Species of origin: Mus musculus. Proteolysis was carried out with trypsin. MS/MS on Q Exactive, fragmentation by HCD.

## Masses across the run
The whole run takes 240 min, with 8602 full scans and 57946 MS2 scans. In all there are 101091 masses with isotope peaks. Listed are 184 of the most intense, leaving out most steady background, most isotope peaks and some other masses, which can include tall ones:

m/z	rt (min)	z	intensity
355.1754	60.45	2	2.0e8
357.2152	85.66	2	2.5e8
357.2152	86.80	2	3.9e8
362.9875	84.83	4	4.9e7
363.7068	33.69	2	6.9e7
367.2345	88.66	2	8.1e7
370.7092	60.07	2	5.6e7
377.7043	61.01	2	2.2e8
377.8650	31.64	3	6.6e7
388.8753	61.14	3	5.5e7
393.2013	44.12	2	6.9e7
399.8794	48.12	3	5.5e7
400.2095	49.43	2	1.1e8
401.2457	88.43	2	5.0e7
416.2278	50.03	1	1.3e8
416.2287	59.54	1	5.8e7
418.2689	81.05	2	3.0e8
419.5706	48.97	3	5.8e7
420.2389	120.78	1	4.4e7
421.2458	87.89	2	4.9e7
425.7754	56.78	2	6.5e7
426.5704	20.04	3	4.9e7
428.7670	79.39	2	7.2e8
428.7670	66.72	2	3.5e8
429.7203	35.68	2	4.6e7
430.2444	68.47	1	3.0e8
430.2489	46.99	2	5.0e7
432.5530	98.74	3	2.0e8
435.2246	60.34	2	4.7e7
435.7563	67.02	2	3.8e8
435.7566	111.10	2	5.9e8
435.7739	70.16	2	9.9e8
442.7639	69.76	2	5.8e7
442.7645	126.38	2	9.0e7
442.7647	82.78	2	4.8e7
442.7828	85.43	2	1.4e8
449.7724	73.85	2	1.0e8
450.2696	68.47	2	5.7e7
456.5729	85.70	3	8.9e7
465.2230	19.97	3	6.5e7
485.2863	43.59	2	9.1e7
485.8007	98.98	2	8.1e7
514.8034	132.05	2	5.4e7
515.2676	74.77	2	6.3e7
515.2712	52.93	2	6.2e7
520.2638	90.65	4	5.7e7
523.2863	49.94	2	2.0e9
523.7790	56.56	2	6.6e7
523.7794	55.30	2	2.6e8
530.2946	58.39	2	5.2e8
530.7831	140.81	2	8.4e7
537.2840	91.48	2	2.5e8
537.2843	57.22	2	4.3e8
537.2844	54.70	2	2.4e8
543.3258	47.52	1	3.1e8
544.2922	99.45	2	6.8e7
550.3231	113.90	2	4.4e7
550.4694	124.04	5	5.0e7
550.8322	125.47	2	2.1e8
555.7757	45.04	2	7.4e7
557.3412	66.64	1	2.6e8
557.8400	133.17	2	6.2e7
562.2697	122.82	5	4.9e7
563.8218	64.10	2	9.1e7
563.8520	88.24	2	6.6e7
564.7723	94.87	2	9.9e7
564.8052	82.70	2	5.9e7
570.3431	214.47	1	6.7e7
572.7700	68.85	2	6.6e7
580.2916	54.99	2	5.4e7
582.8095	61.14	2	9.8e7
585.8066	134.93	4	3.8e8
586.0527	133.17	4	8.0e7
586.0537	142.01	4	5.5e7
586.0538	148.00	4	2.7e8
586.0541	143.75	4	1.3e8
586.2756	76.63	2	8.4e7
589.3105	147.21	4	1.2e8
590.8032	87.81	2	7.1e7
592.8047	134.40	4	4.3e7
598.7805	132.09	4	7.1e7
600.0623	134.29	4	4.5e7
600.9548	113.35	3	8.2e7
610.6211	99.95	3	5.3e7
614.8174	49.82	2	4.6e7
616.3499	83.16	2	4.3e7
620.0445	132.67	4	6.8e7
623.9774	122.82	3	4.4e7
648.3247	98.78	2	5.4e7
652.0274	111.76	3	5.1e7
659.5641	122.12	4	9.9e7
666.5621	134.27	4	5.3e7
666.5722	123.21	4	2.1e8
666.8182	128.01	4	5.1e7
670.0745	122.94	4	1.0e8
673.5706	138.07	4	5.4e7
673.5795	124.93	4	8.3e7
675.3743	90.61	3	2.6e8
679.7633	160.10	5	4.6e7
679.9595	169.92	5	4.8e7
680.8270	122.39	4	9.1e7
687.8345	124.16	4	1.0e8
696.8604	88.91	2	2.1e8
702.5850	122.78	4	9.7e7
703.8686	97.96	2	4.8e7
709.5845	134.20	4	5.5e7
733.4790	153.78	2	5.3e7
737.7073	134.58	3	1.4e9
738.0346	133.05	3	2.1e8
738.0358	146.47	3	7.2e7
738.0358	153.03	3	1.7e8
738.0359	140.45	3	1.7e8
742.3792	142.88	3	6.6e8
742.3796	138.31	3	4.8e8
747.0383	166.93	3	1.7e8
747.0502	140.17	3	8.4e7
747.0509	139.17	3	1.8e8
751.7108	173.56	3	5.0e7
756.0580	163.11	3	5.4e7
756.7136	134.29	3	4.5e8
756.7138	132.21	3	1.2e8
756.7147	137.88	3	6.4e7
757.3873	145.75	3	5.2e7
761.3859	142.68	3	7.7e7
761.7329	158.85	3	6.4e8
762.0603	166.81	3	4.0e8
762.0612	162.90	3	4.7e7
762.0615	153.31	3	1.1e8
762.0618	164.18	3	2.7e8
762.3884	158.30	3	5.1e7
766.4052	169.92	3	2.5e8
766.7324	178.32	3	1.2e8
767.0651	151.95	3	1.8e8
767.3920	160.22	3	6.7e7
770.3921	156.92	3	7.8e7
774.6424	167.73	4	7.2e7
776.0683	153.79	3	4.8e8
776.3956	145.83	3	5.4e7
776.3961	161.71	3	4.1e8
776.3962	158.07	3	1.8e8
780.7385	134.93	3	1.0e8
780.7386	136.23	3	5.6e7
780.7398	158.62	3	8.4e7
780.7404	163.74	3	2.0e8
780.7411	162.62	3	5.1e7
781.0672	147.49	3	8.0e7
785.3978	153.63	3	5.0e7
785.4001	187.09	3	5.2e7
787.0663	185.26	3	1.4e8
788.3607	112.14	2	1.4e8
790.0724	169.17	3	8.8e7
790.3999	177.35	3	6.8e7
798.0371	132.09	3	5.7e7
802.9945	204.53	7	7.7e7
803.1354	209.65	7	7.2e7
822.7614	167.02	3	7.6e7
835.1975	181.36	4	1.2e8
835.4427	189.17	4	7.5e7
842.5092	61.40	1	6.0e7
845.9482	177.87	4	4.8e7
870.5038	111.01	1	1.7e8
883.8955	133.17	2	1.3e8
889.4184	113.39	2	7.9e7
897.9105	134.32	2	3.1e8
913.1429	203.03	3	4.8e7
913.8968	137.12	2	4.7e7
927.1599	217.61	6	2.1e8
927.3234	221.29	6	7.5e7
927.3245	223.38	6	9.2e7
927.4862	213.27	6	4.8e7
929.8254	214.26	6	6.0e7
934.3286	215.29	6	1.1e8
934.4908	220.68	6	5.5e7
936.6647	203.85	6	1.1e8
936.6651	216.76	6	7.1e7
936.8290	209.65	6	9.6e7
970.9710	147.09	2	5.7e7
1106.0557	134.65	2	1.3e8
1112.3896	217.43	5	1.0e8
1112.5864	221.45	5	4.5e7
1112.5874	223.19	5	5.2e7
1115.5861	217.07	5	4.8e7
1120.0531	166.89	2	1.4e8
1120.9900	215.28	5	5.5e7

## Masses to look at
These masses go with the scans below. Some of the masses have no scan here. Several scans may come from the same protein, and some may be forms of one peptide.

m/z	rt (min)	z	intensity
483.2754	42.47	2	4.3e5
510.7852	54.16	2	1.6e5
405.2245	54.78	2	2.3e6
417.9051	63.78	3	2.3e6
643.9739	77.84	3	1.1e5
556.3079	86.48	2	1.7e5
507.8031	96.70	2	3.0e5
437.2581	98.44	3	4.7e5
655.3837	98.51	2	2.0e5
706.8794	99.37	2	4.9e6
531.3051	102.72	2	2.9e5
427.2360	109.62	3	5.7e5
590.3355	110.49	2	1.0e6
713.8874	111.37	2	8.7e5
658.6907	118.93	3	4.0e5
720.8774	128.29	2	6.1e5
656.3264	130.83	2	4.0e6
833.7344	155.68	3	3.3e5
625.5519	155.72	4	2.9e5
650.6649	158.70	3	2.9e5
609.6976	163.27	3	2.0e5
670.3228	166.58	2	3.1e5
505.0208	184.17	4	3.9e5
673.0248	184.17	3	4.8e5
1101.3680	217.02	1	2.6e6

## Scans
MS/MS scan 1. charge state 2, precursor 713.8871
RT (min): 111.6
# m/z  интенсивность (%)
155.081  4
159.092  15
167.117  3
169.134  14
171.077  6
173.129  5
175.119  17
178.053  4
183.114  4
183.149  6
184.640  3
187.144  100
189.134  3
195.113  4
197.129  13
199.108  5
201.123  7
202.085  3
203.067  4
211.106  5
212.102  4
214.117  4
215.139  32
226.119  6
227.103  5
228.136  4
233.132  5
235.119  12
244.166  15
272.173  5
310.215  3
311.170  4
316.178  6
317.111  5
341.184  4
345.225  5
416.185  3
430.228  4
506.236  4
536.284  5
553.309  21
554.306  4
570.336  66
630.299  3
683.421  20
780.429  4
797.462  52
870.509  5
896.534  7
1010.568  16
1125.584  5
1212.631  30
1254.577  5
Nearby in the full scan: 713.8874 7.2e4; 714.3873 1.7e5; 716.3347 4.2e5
Fragment ions: 189.134 y1 +R[+14.0157], 345.225 y3 +GV, 570.336 y5 +PQ, 683.421 y6 +L, 797.462 y7 +N, 896.534 y8 +V, 1010.568 y9 +N, 1125.584 y10 +D, 1212.631 y11 +S, 215.139 b2 +TL, 630.299 b6, 553.309 y5-NH3, 780.429 y7-NH3, 554.306 y10-H2O++, 197.129 b2-H2O, 187.144 a2, 173.129 LS-CO internal, 183.114 LS-H2O internal, 201.123 LS internal, 203.067 SD internal, 214.117 NV internal, 226.119 PQ internal, 228.136 NL internal, 317.111 SDN internal
Leading candidate: TLSDNVNLPQGVR[+14.0157]
Certainty: 80%

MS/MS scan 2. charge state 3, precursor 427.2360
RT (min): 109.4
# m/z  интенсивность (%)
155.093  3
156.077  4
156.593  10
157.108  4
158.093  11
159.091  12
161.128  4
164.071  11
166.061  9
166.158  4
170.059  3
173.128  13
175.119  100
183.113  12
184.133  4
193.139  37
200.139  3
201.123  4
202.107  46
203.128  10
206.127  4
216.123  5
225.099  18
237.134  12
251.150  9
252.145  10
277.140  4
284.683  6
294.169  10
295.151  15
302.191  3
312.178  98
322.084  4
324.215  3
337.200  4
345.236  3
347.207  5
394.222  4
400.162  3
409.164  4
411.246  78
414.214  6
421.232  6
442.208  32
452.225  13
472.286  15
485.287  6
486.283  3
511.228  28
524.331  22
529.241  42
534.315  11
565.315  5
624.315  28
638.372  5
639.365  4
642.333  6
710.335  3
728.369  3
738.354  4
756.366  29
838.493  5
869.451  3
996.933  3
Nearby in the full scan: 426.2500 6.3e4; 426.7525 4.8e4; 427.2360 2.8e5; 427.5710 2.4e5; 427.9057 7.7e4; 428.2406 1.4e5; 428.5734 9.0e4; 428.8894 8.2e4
Fragment ions: 175.119 y1 +R, 312.178 y2 +H, 156.593 y2++, 411.246 y3 +V, 206.127 y3++, 524.331 y4 +I, 638.372 y5 +N, 838.493 y7 +SL, 442.208 b3 +[+27.9949]-YLH, 529.241 b4 +S, 756.366 b6 +LN, 869.451 b7 +I, 157.108 y1-H2O, 158.093 y1-NH3, 294.169 y2-H2O, 295.151 y2-NH3, 394.222 y3-NH3, 511.228 b4-H2O, 624.315 b5-H2O, 738.354 b6-H2O, 164.071 a1, 414.214 a3, 728.369 a6, 421.232 parent-H2O+++, 173.128 SL-CO internal, 183.113 SL-H2O internal, 201.123 SL internal, 225.099 HS internal, 237.134 VH internal, 251.150 LH internal, 452.225 HSLN internal
Leading candidate: [+27.9949]-YLHSLNIVHR
Certainty: 90%

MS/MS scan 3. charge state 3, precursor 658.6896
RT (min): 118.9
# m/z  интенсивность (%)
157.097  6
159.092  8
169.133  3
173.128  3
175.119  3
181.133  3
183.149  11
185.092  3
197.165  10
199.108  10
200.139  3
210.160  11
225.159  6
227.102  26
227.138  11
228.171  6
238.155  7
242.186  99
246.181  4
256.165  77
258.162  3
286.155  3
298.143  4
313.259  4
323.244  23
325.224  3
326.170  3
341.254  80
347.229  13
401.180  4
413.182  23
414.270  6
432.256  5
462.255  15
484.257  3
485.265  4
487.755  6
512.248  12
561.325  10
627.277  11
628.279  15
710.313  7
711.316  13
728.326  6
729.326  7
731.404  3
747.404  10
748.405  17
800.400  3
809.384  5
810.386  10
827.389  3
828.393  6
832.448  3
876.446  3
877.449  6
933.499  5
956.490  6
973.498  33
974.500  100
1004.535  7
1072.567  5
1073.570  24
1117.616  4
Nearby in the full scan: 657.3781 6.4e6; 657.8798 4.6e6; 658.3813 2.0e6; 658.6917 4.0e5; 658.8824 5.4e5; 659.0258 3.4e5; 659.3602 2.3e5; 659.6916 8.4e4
Fragment ions: 175.119 y1 +R, 432.256 y3 +KE, 731.404 y6 +ALD, 832.448 y7 +T, 933.499 y8 +T, 1004.535 y9 +A, 1117.616 y10 +I, 185.092 b2 +PS, 286.155 y2-H2O, 157.097 a2
Leading candidate: PSSTAAGVSVIATTALDKER
Certainty: 90%

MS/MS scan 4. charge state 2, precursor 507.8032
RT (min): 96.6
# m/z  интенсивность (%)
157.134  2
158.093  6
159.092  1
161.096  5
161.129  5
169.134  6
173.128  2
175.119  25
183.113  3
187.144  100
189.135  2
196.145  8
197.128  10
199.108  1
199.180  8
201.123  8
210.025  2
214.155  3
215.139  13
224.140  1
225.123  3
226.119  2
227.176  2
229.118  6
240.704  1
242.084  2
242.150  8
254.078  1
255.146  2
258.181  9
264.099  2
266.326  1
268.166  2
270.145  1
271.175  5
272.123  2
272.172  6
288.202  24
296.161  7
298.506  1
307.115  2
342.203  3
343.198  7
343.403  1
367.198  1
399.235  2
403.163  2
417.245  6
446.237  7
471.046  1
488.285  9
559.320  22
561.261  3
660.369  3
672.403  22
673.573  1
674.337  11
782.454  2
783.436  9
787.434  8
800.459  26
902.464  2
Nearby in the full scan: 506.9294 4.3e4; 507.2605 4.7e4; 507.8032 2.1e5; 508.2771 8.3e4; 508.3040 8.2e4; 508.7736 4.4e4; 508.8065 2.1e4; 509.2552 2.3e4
Fragment ions: 175.119 y1 +R, 288.202 y2 +L, 417.245 y3 +E, 488.285 y4 +A, 559.320 y5 +A, 672.403 y6 +L, 800.459 y7 +Q, 215.139 b2 +TI, 343.198 b3 +Q, 158.093 y1-NH3, 271.175 y2-NH3, 399.235 y3-H2O, 782.454 y7-H2O, 783.436 y7-NH3, 197.128 b2-H2O, 187.144 a2, 214.155 IQ-CO internal, 242.150 IQ internal, 272.123 AAE internal
Leading candidate: TIQLAAELR
Certainty: 99%

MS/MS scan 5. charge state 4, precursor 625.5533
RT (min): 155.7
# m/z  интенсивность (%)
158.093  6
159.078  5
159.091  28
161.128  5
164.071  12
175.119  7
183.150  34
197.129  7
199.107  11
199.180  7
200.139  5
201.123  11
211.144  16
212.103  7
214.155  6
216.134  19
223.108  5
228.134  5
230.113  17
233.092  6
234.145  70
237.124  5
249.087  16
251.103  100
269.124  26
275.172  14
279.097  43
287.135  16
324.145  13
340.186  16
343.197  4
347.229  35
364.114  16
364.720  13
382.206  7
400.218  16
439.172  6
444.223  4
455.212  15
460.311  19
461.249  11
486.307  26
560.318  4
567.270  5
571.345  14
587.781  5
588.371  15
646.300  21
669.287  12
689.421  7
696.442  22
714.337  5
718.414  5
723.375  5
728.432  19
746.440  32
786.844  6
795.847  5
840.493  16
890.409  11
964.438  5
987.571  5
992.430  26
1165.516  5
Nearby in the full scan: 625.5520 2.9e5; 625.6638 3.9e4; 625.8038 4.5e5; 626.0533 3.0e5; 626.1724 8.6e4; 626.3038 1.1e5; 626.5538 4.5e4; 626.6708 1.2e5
Fragment ions: 234.145 y2 +SK, 347.229 y3 +I, 460.311 y4 +I, 588.371 y5 +Q, 689.421 y6 +T, 746.440 y7 +G, 279.097 b2 +DY, 669.287 b5 +FKD, 992.430 b7 +WH, 795.847 b13++, 216.134 y2-H2O, 571.345 y5-NH3, 728.432 y7-H2O, 364.720 y7-H2O++, 269.124 b4-NH3++, 786.844 b13-H2O++, 251.103 a2, 964.438 a7, 159.078 GT internal, 183.150 PL-CO internal, 201.123 IS internal, 211.144 PL internal, 212.103 TQ-H2O internal, 230.113 TQ internal, 287.135 GTQ internal, 324.145 WH internal, 340.186 PLE internal, 343.197 TQI internal, 400.218 GTQI internal, 439.172 DWH internal, 455.212 PLED internal, 567.270 KDWH internal, 159.091 imm W
Leading candidate: DYFKDWHPLEDGSYGTQIISK
Certainty: 99%

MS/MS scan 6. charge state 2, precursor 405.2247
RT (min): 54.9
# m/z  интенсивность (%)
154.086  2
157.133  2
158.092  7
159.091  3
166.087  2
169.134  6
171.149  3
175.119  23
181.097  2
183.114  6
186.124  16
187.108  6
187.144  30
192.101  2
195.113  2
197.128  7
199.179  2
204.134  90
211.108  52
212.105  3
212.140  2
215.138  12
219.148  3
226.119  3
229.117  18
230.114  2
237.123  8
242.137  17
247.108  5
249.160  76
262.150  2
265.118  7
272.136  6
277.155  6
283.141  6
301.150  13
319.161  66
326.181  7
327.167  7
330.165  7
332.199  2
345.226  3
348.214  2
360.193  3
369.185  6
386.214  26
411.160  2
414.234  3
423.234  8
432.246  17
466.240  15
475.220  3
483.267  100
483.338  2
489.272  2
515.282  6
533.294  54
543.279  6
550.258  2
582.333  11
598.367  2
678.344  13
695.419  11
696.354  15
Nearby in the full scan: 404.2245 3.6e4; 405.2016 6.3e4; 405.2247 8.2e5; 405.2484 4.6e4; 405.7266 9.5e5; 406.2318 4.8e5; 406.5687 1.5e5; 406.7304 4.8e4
Fragment ions: 204.134 y2 +GK, 319.161 y3 +D, 432.246 y4 +L, 533.294 y5 +T, 696.354 y6 +Y, 277.155 b2 +LY, 186.124 y2-H2O, 187.108 y2-NH3, 301.150 y3-H2O, 414.234 y4-H2O, 515.282 y5-H2O, 678.344 y6-H2O, 360.193 b3-H2O, 249.160 a2, 187.144 TL-CO internal, 197.128 TL-H2O internal, 215.138 TL internal, 229.117 LD internal, 237.123 YT-CO internal, 247.108 YT-H2O internal, 265.118 YT internal, 330.165 TLD internal
Leading candidate: LYTLDGK
Certainty: 98%

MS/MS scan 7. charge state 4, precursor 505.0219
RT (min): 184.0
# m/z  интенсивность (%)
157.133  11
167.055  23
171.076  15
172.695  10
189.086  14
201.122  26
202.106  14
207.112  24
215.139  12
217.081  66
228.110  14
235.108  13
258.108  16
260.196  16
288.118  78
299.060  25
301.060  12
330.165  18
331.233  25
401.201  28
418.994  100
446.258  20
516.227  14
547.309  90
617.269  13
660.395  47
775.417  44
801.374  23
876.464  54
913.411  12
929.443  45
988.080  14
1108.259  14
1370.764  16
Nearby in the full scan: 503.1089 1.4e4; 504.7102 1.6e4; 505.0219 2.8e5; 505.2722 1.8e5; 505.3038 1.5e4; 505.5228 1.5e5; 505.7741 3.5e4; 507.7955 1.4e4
Fragment ions: 260.196 y2 +IK, 331.233 y3 +A, 446.258 y4 +D, 547.309 y5 +T, 660.395 y6 +I, 775.417 y7 +D, 876.464 y8 +T, 401.201 b7++, 929.443 b8 +Q, 189.086 TD-CO internal, 207.112 SF-CO internal, 215.139 LT internal, 217.081 TD internal, 235.108 SF internal, 258.108 EQ internal, 288.118 TDA internal, 330.165 LTD internal
Leading candidate: KTAHSFEQVLTDITDAIK
Certainty: 99%

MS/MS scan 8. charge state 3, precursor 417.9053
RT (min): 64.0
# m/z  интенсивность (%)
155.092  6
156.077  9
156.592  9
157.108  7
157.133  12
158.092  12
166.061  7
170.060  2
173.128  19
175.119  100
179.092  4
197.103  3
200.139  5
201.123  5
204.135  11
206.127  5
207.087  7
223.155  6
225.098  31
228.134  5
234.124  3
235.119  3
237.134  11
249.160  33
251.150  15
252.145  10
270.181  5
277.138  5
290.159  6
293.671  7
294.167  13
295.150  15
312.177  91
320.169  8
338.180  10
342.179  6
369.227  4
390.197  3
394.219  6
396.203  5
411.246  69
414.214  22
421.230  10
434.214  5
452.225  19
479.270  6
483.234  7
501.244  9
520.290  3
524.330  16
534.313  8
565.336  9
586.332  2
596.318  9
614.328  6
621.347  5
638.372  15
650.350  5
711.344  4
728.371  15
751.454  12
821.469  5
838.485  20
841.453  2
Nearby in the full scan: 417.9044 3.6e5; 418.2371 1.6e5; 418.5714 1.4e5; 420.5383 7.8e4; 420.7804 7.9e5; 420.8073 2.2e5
Against scan 2, this peptide measures about 27.99 Da lighter. Shared peaks include scan 2's y1, y2, y2++, y3, y3++, y4, y5 and y7. Moved by the same mass: scan 2's b3 to 414.214, b4 to 501.244, b6 to 728.371, b7 to 841.453.
Fragment ions: 175.119 y1 +R, 312.177 y2 +H, 156.592 y2++, 411.246 y3 +V, 206.127 y3++, 524.330 y4 +I, 638.372 y5 +N, 751.454 y6 +L, 838.485 y7 +S, 414.214 b3 +YLH, 501.244 b4 +S, 614.328 b5 +L, 728.371 b6 +N, 841.453 b7 +I, 421.230 b7++, 157.108 y1-H2O, 158.092 y1-NH3, 294.167 y2-H2O, 295.150 y2-NH3, 394.219 y3-NH3, 621.347 y5-NH3, 821.469 y7-NH3, 479.270 y8-H2O++, 396.203 b3-H2O, 483.234 b4-H2O, 596.318 b5-H2O, 711.344 b6-NH3, 249.160 a2, 586.332 a5, 173.128 SL-CO internal, 197.103 HS-CO internal, 200.139 LN-CO internal, 201.123 SL internal, 207.087 HS-H2O internal, 223.155 LH-CO internal, 225.098 HS internal, 228.134 LN internal, 237.134 VH internal, 251.150 LH internal, 320.169 LHS-H2O internal, 338.180 LHS internal, 452.225 HSLN internal
Leading candidate: YLHSLNIVHR
Certainty: 99%

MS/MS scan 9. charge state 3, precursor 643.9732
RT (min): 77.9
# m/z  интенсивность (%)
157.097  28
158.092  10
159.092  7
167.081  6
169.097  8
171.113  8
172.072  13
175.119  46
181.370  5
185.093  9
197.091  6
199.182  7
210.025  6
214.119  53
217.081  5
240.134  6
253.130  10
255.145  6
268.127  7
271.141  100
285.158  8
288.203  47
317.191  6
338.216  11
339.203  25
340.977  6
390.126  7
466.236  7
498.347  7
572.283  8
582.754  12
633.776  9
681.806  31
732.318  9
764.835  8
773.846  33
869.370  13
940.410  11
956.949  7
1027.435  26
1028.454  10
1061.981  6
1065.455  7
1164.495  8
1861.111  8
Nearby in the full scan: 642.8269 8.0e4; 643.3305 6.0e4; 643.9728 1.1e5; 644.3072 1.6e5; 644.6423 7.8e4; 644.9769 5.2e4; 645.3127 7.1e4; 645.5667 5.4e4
Fragment ions: 175.119 y1 +R, 572.283 y4 +SFY, 732.318 y5 +C[+57.0215], 869.370 y6 +H, 940.410 y7 +A, 1027.435 y8 +S, 1164.495 y9 +H, 582.754 y9++, 681.806 y11++ +PT, 773.846 y13++ +PS, 214.119 b2 +VN, 271.141 b3 +G, 158.092 y1-NH3, 764.835 y13-H2O++, 197.091 b2-NH3, 253.130 b3-H2O, 157.097 PS-CO internal, 167.081 PS-H2O internal, 171.113 GL internal, 172.072 NG internal, 185.093 PS internal, 285.158 NGL internal
Leading candidate: VNGLPSPTHSAHC[+57.0215]SFYR
Certainty: 99%

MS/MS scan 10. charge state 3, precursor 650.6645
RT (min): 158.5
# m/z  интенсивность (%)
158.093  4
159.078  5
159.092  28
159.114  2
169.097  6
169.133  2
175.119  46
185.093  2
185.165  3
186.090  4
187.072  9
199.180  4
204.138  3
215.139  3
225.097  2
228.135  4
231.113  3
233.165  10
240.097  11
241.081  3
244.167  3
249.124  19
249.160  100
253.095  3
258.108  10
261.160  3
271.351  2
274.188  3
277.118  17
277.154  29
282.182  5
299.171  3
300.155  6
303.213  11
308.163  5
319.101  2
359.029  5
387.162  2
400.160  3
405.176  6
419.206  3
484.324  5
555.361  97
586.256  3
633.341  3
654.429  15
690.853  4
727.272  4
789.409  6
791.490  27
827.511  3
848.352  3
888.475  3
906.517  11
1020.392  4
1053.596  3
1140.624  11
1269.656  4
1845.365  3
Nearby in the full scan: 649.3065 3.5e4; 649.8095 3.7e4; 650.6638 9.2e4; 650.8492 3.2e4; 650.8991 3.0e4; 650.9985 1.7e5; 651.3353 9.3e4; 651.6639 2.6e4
Fragment ions: 175.119 y1 +R, 274.188 y2 +V, 555.361 y5 +PAL, 654.429 y6 +V, 791.490 y7 +H, 906.517 y8 +D, 1053.596 y9 +F, 1140.624 y10 +S, 1269.656 y11 +E, 277.154 b2 +YL, 158.093 y1-NH3, 690.853 y12-NH3++, 249.160 a2, 169.097 PA internal, 225.097 DH-CO internal, 233.165 LF-CO internal, 240.097 EQ-H2O internal, 249.124 FE-CO internal, 253.095 DH internal, 258.108 EQ internal, 261.160 LF internal, 277.118 FE internal, 282.182 PAL internal, 400.160 FDH internal, 405.176 FEQ internal
Leading candidate: YLFEQESFDHVPALVR
Certainty: 99%

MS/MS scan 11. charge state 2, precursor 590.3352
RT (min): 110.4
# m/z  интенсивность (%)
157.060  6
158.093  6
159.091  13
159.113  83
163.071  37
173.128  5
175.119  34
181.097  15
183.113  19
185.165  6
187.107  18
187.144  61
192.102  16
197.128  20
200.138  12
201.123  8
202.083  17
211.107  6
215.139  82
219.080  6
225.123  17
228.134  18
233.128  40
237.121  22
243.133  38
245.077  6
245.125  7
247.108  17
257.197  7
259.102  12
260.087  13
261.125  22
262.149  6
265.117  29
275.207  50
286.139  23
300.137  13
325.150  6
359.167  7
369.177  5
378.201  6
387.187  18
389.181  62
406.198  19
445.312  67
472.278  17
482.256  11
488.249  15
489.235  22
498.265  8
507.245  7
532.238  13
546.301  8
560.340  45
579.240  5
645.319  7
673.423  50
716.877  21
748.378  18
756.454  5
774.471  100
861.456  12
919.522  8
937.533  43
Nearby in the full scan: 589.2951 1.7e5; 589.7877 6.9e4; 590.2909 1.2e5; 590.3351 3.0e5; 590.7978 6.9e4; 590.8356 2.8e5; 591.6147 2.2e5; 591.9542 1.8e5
Fragment ions: 275.207 y2 +KK, 445.312 y4 +GL, 560.340 y5 +D, 673.423 y6 +I, 774.471 y7 +T, 937.533 y8 +Y, 243.133 b2 +[+27.9949]-TI, 406.198 b3 +Y, 507.245 b4 +T, 257.197 y2-H2O, 756.454 y7-H2O, 919.522 y8-H2O, 225.123 b2-H2O, 489.235 b4-H2O, 215.139 a2, 378.201 a3, 286.139 IDG internal, 387.187 TIDG internal
Leading candidate: [+27.9949]-TIYTIDGLKK
Certainty: 85%

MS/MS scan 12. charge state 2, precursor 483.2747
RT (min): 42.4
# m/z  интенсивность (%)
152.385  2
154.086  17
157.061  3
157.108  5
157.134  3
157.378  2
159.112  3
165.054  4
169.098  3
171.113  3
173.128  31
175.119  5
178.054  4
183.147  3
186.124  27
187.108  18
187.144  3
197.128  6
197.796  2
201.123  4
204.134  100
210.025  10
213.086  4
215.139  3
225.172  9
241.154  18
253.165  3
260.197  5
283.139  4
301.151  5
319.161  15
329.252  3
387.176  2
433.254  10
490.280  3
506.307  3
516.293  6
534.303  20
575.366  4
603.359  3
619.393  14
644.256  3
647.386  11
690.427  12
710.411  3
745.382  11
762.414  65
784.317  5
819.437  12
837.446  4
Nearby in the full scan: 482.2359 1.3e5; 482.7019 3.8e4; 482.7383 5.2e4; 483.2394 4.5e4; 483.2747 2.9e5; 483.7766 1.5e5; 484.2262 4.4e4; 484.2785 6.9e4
Against scan 6, this peptide measures about 156.10 Da heavier. The peaks in common include scan 6's y2 and y3. Moved by the same mass: that scan's b2 to 433.254 (b3 here).
Fragment ions: 204.134 y2 +GK, 319.161 y3 +D, 433.254 b3 +RLY, 534.303 b4 +T, 647.386 b5 +L, 762.414 b6 +D, 819.437 b7 +G, 186.124 y2-H2O, 187.108 y2-NH3, 301.151 y3-H2O, 253.165 b2-NH3, 516.293 b4-H2O, 745.382 b6-NH3, 506.307 a4, 619.393 a5, 187.144 TL-CO internal, 197.128 TL-H2O internal, 215.139 TL internal
Leading candidate: RLYTLDGK
Certainty: 99%

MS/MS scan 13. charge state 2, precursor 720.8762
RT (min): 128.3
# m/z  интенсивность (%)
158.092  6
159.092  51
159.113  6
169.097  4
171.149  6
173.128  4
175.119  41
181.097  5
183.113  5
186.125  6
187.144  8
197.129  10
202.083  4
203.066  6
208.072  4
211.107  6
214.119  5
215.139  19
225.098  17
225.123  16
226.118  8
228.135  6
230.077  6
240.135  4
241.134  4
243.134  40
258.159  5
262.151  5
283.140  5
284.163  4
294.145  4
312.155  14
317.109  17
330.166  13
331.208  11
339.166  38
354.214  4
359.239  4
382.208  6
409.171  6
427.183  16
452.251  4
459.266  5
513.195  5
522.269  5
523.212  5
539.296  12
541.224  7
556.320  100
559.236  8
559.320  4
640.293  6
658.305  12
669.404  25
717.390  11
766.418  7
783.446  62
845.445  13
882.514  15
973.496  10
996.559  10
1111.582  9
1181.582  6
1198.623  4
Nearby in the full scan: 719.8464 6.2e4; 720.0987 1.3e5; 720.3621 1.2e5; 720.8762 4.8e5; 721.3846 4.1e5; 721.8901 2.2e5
Fragment ions: 175.119 y1 +R, 331.208 y3 +GV, 459.266 y4 +Q, 556.320 y5 +P, 669.404 y6 +L, 783.446 y7 +N, 882.514 y8 +V, 996.559 y9 +N, 1111.582 y10 +D, 1198.623 y11 +S, 243.134 b2 +[+27.9949]-TL, 330.166 b3 +S, 559.236 b5 +DN, 658.305 b6 +V, 158.092 y1-NH3, 539.296 y5-NH3, 766.418 y7-NH3, 1181.582 y11-NH3, 225.123 b2-H2O, 312.155 b3-H2O, 427.183 b4-H2O, 541.224 b5-H2O, 640.293 b6-H2O, 215.139 a2, 186.125 NV-CO internal, 202.083 DN-CO internal, 203.066 SD internal, 214.119 NV internal, 226.118 PQ internal, 228.135 NL internal, 230.077 DN internal, 283.140 PQG internal, 317.109 SDN internal, 382.208 PQGV internal
Leading candidate: [+27.9949]-TLSDNVNLPQGVR
Certainty: 85%

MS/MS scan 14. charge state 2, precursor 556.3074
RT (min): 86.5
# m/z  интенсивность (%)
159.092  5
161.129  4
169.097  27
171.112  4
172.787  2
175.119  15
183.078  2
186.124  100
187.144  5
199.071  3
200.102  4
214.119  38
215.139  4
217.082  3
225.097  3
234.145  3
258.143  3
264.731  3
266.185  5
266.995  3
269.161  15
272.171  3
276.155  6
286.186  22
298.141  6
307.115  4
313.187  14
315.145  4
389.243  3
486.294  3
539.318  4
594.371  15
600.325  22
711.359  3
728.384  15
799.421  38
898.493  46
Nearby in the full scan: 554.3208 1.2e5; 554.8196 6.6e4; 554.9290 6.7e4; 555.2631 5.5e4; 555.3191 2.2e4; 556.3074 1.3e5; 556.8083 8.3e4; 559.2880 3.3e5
Fragment ions: 286.186 y2 +PR[+14.0157], 600.325 y4 +WQ, 728.384 y5 +Q, 799.421 y6 +A, 898.493 y7 +V, 214.119 b2 +NV, 313.187 b3 +V, 269.161 y2-NH3, 711.359 y5-NH3, 186.124 a2, 171.112 VA internal, 200.102 AQ internal, 315.145 QW internal, 159.092 imm W
Leading candidate: NVVAQWQPR[+14.0157]
Certainty: 85%

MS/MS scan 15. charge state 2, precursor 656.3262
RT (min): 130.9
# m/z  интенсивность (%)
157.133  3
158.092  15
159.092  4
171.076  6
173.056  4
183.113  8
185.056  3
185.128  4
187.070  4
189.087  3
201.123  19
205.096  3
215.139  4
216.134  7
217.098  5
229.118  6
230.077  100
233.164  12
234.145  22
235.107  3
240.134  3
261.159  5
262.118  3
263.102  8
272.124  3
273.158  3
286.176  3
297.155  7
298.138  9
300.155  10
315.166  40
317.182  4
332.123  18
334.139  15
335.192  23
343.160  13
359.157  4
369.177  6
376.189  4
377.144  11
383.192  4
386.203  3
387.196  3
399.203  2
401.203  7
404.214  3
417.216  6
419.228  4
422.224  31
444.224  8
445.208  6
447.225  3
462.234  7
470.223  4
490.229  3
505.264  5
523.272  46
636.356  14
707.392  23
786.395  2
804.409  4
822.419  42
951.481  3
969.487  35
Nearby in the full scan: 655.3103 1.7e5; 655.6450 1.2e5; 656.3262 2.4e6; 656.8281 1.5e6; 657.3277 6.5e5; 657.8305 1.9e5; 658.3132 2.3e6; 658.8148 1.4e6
Fragment ions: 234.145 y2 +SK, 335.192 y3 +T, 422.224 y4 +S, 523.272 y5 +T, 636.356 y6 +I, 707.392 y7 +A, 822.419 y8 +D, 969.487 y9 +F, 230.077 b3 +GGD, 343.160 b4 +L, 490.229 b5 +F, 216.134 y2-H2O, 317.182 y3-H2O, 404.214 y4-H2O, 505.264 y5-H2O, 804.409 y8-H2O, 951.481 y9-H2O, 315.166 a4, 462.234 a5, 157.133 AI-CO internal, 171.076 TS-H2O internal, 173.056 GD internal, 185.128 AI internal, 187.070 DA internal, 189.087 TS internal, 201.123 DL-CO internal, 215.139 IT internal, 229.118 DL internal, 233.164 LF-CO internal, 235.107 FD-CO internal, 261.159 LF internal, 263.102 FD internal, 286.176 AIT internal, 300.155 DAI internal, 334.139 FDA internal, 401.203 DAIT internal, 447.225 LFDA internal
Leading candidate: GGDLFDAITSTSK
Certainty: 98%

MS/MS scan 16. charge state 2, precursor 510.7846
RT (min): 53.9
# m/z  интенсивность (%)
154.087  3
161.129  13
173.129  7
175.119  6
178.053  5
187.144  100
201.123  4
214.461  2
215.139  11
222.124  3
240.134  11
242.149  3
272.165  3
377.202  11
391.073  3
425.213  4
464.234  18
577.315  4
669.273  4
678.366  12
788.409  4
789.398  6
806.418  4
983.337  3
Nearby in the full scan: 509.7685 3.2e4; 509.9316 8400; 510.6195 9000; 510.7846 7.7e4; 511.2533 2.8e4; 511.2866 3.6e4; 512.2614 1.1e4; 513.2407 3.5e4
Fragment ions: 377.202 y3 +SE[+14.0157]K, 464.234 y4 +S, 577.315 y5 +L, 678.366 y6 +T, 806.418 y7 +Q, 215.139 b2 +TL, 788.409 y7-H2O, 789.398 y7-NH3, 187.144 a2, 173.129 LS-CO internal, 201.123 LS internal, 242.149 LQ internal
Leading candidate: TLQTLSSE[+14.0157]K
Certainty: 65%
Alternatives: TLQTLSSEK[+14.0157] (20%)
The doubt is over which residue is modified.

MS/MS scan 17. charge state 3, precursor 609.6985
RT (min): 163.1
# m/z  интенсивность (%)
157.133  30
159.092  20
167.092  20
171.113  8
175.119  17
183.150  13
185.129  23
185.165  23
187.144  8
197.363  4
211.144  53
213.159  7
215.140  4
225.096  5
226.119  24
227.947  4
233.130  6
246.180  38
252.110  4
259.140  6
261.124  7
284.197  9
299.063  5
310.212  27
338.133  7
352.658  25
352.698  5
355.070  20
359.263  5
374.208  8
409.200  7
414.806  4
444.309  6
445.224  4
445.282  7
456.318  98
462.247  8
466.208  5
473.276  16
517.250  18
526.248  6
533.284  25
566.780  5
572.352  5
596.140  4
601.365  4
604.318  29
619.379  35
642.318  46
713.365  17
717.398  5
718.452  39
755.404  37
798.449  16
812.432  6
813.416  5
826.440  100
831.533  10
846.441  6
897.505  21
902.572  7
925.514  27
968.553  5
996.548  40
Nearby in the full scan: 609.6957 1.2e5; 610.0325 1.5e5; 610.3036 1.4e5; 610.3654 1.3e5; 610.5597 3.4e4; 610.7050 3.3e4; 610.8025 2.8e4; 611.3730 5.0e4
Fragment ions: 246.180 y2 +VK, 359.263 y3 +L, 456.318 y4 +P, 619.379 y5 +Y, 718.452 y6 +V, 831.533 y7 +I, 902.572 y8 +A, 185.129 b2 +LA, 642.318 b6, 755.404 b7 +L, 826.440 b8 +A, 925.514 b9 +V, 996.548 b10 +A, 157.133 a2, 798.449 a8, 968.553 a10, 171.113 AV internal, 183.150 PL-CO internal, 185.165 IV-CO internal, 211.144 PL internal, 213.159 IV internal, 233.130 YP-CO internal, 261.124 YP internal, 284.197 LAV internal, 310.212 PLV internal, 374.208 YPL internal, 473.276 IVYP internal
Leading candidate: LADRADLAVAIVYPLVK
Certainty: 99%

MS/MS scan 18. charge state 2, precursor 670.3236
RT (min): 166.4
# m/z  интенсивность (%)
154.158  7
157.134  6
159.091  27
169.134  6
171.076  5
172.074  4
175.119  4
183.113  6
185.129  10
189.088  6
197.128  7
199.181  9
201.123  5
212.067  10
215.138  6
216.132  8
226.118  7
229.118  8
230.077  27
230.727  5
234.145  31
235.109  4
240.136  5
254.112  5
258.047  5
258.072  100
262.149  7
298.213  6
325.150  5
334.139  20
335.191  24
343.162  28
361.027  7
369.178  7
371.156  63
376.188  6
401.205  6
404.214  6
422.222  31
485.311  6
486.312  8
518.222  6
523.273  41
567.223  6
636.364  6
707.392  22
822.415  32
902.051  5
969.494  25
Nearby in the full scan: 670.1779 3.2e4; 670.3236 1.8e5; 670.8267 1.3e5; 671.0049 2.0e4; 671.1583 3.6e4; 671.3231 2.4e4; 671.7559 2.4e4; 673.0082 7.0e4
Against scan 15, this peptide measures about 27.99 Da heavier. Recurring here: scan 15's y2, y3, y4, y5, y6, y7, y8 and y9. Shifted by that mass: scan 15's b3 to 258.072, b4 to 371.156, b5 to 518.222.
Fragment ions: 234.145 y2 +SK, 335.191 y3 +T, 422.222 y4 +S, 523.273 y5 +T, 636.364 y6 +I, 707.392 y7 +A, 822.415 y8 +D, 969.494 y9 +F, 258.072 b3 +[+27.9949]-GGD, 371.156 b4 +L, 518.222 b5 +F, 216.132 y2-H2O, 404.214 y4-H2O, 230.077 a3, 343.162 a4, 157.134 AI-CO internal, 171.076 TS-H2O internal, 185.129 AI internal, 189.088 TS internal, 197.128 IT-H2O internal, 201.123 DL-CO internal, 215.138 IT internal, 229.118 DL internal, 334.139 FDA internal, 376.188 DLF internal, 401.205 DAIT internal
Leading candidate: [+27.9949]-GGDLFDAITSTSK
Certainty: 90%

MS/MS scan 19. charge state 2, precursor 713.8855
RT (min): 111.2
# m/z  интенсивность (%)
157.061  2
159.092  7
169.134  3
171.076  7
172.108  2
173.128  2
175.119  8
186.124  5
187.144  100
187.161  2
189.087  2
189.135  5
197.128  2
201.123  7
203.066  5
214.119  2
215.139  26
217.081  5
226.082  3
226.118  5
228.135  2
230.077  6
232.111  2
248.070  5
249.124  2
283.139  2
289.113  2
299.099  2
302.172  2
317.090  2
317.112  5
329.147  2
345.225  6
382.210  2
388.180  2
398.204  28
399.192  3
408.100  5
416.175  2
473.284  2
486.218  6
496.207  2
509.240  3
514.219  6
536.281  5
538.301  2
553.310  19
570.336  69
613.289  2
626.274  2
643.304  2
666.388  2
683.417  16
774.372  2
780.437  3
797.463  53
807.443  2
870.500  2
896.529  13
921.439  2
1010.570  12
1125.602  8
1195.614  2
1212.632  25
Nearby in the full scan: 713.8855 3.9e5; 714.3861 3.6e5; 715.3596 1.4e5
Fragment ions: 189.135 y1 +R[+14.0157], 345.225 y3 +GV, 473.284 y4 +Q, 570.336 y5 +P, 683.417 y6 +L, 797.463 y7 +N, 896.529 y8 +V, 1010.570 y9 +N, 1125.602 y10 +D, 1212.632 y11 +S, 215.139 b2 +TL, 302.172 b3 +S, 172.108 y1-NH3, 553.310 y5-NH3, 666.388 y6-NH3, 780.437 y7-NH3, 1195.614 y11-NH3, 197.128 b2-H2O, 514.219 b5-NH3, 613.289 b6-NH3, 187.144 a2, 173.128 LS-CO internal, 186.124 NV-CO internal, 201.123 LS internal, 203.066 SD internal, 214.119 NV internal, 226.118 PQ internal, 228.135 NL internal, 230.077 DN internal, 283.139 PQG internal, 299.099 SDN-H2O internal, 317.112 SDN internal, 329.147 DNV internal, 382.210 PQGV internal, 416.175 SDNV internal
Leading candidate: TLSDNVNLPQGVR[+14.0157]
Certainty: 90%

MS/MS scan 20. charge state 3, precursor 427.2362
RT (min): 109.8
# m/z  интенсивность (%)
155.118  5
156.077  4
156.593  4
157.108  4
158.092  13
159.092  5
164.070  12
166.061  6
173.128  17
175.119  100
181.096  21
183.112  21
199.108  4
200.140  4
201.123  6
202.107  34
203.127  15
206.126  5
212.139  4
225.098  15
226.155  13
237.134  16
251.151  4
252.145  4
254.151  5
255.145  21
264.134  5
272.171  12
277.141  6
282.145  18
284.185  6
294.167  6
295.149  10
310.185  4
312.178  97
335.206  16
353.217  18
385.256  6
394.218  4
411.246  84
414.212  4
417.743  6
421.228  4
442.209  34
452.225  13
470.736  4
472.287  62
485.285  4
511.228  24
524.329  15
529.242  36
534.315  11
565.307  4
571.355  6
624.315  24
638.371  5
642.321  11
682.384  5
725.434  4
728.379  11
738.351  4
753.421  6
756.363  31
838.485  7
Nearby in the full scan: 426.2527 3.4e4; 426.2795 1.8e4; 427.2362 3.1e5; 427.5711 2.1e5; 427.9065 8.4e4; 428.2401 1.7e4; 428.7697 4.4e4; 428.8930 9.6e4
The same precursor as scan 2 and at about the same time. The peaks in common include that scan's y1, y2, y2++, y3, y3++, y4, y5 and y7.
Fragment ions: 175.119 y1 +R, 312.178 y2 +H, 156.593 y2++, 411.246 y3 +V, 206.126 y3++, 524.329 y4 +I, 638.371 y5 +N, 838.485 y7 +SL, 442.209 b3 +[+27.9949]-YLH, 529.242 b4 +S, 642.321 b5 +L, 756.363 b6 +N, 157.108 y1-H2O, 158.092 y1-NH3, 294.167 y2-H2O, 295.149 y2-NH3, 394.218 y3-NH3, 254.151 y4-NH3++, 511.228 b4-H2O, 624.315 b5-H2O, 738.351 b6-H2O, 164.070 a1, 414.212 a3, 421.228 parent-H2O+++, 173.128 SL-CO internal, 183.112 SL-H2O internal, 201.123 SL internal, 225.098 HS internal, 237.134 VH internal, 251.151 LH internal, 452.225 HSLN internal
Leading candidate: [+27.9949]-YLHSLNIVHR
Certainty: 90%

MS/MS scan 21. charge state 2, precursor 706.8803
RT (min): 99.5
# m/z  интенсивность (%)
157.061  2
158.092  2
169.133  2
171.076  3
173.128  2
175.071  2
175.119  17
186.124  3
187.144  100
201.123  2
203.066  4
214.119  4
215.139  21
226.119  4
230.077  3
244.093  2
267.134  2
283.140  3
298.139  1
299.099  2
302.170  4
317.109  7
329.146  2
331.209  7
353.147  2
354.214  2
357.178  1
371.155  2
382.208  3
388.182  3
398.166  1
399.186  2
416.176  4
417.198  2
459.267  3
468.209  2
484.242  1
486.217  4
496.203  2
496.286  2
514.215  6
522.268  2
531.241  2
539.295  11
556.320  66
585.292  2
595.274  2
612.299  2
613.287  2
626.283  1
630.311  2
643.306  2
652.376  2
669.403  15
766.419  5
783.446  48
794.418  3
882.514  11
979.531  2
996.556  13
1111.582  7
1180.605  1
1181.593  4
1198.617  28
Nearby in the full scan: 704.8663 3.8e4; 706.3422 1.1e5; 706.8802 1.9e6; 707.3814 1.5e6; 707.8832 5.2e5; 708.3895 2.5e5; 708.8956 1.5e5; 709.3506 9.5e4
Against scan 19, the neutral mass is about 14.01 Da lighter. Shared peaks include that scan's b2 and b3. Shifted by that mass: that scan's y1 to 175.119, y3 to 331.209, y4 to 459.267, y5 to 556.320, y6 to 669.403.
Fragment ions: 175.119 y1 +R, 331.209 y3 +GV, 459.267 y4 +Q, 556.320 y5 +P, 669.403 y6 +L, 783.446 y7 +N, 882.514 y8 +V, 996.556 y9 +N, 1111.582 y10 +D, 1198.617 y11 +S, 215.139 b2 +TL, 302.170 b3 +S, 417.198 b4 +D, 531.241 b5 +N, 630.311 b6 +V, 158.092 y1-NH3, 539.295 y5-NH3, 652.376 y6-NH3, 766.419 y7-NH3, 979.531 y9-NH3, 1180.605 y11-H2O, 1181.593 y11-NH3, 399.186 b4-H2O, 514.215 b5-NH3, 612.299 b6-H2O, 613.287 b6-NH3, 187.144 a2, 173.128 LS-CO internal, 175.071 SD-CO internal, 186.124 NV-CO internal, 201.123 LS internal, 203.066 SD internal, 214.119 NV internal, 226.119 PQ internal, 230.077 DN internal, 283.140 PQG internal, 299.099 SDN-H2O internal, 317.109 SDN internal, 329.146 DNV internal, 382.208 PQGV internal, 416.176 SDNV internal
Leading candidate: TLSDNVNLPQGVR
Certainty: 99%

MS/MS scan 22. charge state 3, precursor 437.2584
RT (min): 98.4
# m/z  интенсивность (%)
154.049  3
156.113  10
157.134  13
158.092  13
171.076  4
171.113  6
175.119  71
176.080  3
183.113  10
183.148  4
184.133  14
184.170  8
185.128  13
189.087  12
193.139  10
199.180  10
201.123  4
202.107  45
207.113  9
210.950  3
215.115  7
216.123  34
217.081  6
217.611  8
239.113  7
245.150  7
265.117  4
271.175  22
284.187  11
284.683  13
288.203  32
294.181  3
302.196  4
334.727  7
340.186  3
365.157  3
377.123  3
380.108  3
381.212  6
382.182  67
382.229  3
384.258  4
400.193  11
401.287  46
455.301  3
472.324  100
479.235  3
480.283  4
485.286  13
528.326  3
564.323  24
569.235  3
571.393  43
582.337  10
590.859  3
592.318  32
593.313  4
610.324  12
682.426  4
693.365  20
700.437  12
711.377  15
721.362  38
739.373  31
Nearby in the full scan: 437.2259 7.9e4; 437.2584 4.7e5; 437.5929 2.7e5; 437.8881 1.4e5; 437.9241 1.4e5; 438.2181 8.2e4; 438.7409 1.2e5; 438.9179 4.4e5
Fragment ions: 175.119 y1 +R, 288.203 y2 +L, 401.287 y3 +L, 472.324 y4 +A, 571.393 y5 +V, 700.437 y6 +E, 590.859 y10++, 400.193 b3 +ENR, 610.324 b5 +PL, 739.373 b6 +E, 158.092 y1-NH3, 271.175 y2-NH3, 384.258 y3-NH3, 455.301 y4-NH3, 682.426 y6-H2O, 382.182 b3-H2O, 479.235 b4-H2O, 592.318 b5-H2O, 721.362 b6-H2O, 582.337 a5, 711.377 a6, 157.134 AL-CO internal, 171.113 VA internal, 185.128 AL internal, 340.186 PLE internal
Leading candidate: ENRPLEVALLR
Certainty: 99%

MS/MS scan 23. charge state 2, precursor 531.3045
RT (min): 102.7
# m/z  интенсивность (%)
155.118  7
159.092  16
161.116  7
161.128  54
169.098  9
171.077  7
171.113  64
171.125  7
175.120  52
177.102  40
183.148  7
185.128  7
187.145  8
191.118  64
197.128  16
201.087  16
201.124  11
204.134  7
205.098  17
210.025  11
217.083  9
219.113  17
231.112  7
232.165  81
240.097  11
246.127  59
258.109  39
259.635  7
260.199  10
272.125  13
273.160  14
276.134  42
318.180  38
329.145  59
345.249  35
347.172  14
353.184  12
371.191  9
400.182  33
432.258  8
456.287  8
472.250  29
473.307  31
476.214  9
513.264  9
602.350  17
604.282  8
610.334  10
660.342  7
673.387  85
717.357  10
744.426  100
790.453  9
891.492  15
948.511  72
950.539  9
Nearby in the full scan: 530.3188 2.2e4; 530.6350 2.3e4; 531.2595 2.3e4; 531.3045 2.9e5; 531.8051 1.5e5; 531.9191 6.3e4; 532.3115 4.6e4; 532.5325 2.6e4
Fragment ions: no assignments
Leading candidate: no reliable match

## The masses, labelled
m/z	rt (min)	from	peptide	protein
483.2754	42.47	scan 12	RLYTLDGK	Dclk1
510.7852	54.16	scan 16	TLQTLSSE[+14.0157]K (site uncertain)	Dclk1
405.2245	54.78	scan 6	LYTLDGK	Dclk1 (or a close relative)
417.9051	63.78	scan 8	YLHSLNIVHR	Dclk1
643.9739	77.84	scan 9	VNGLPSPTHSAHC[+57.0215]SFYR	Dclk1
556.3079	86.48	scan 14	NVVAQWQPR[+14.0157]	Tfip11
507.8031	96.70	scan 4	TIQLAAELR	Sh2d3c
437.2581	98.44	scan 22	ENRPLEVALLR	Sh2d3c
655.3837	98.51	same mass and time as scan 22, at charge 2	ENRPLEVALLR	Sh2d3c
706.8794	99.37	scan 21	TLSDNVNLPQGVR	Dclk1
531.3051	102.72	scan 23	unknown	-
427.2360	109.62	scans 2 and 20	[+27.9949]-YLHSLNIVHR	Dclk1
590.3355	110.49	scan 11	[+27.9949]-TIYTIDGLKK	Dclk1
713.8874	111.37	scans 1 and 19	TLSDNVNLPQGVR[+14.0157]	Dclk1
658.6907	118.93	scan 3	PSSTAAGVSVIATTALDKER	Dclk1
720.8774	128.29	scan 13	[+27.9949]-TLSDNVNLPQGVR	Dclk1
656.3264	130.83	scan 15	GGDLFDAITSTSK	Dclk1
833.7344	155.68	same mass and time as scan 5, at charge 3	DYFKDWHPLEDGSYGTQIISK	Tfip11
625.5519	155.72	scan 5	DYFKDWHPLEDGSYGTQIISK	Tfip11
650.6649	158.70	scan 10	YLFEQESFDHVPALVR	Sh2d3c
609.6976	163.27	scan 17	LADRADLAVAIVYPLVK	Tfip11
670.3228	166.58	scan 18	[+27.9949]-GGDLFDAITSTSK	Dclk1
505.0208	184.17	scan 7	KTAHSFEQVLTDITDAIK	Dclk1
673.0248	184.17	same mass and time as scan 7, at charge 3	KTAHSFEQVLTDITDAIK	Dclk1
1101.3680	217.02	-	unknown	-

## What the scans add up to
- Scans 2, 3, 6, 7, 8, 9, 11, 12, 13, 15, 16, 18, 19, 20 and 21: 10 peptides of Serine/threonine-protein kinase DCLK1 (Dclk1, Q9JLM8). These scans cover residues 27-43, 46-54, 94-116, 208-225, 233-240, 486-498, 517-526 and 691-710 of its 756 residues. 1 of the peptides could also come from a close relative. Scan 1 may belong here too.
- Scans 4, 10 and 22: 3 peptides of SH2 domain-containing protein 3C (Sh2d3c, Q9QZS8). These scans cover residues 278-293, 560-570 and 662-670 of its 854 residues.
- Scans 5, 14 and 17: 3 peptides of Tuftelin-interacting protein 11 (Tfip11, Q9ERA6). These scans cover residues 418-455 and 492-500 of its 838 residues.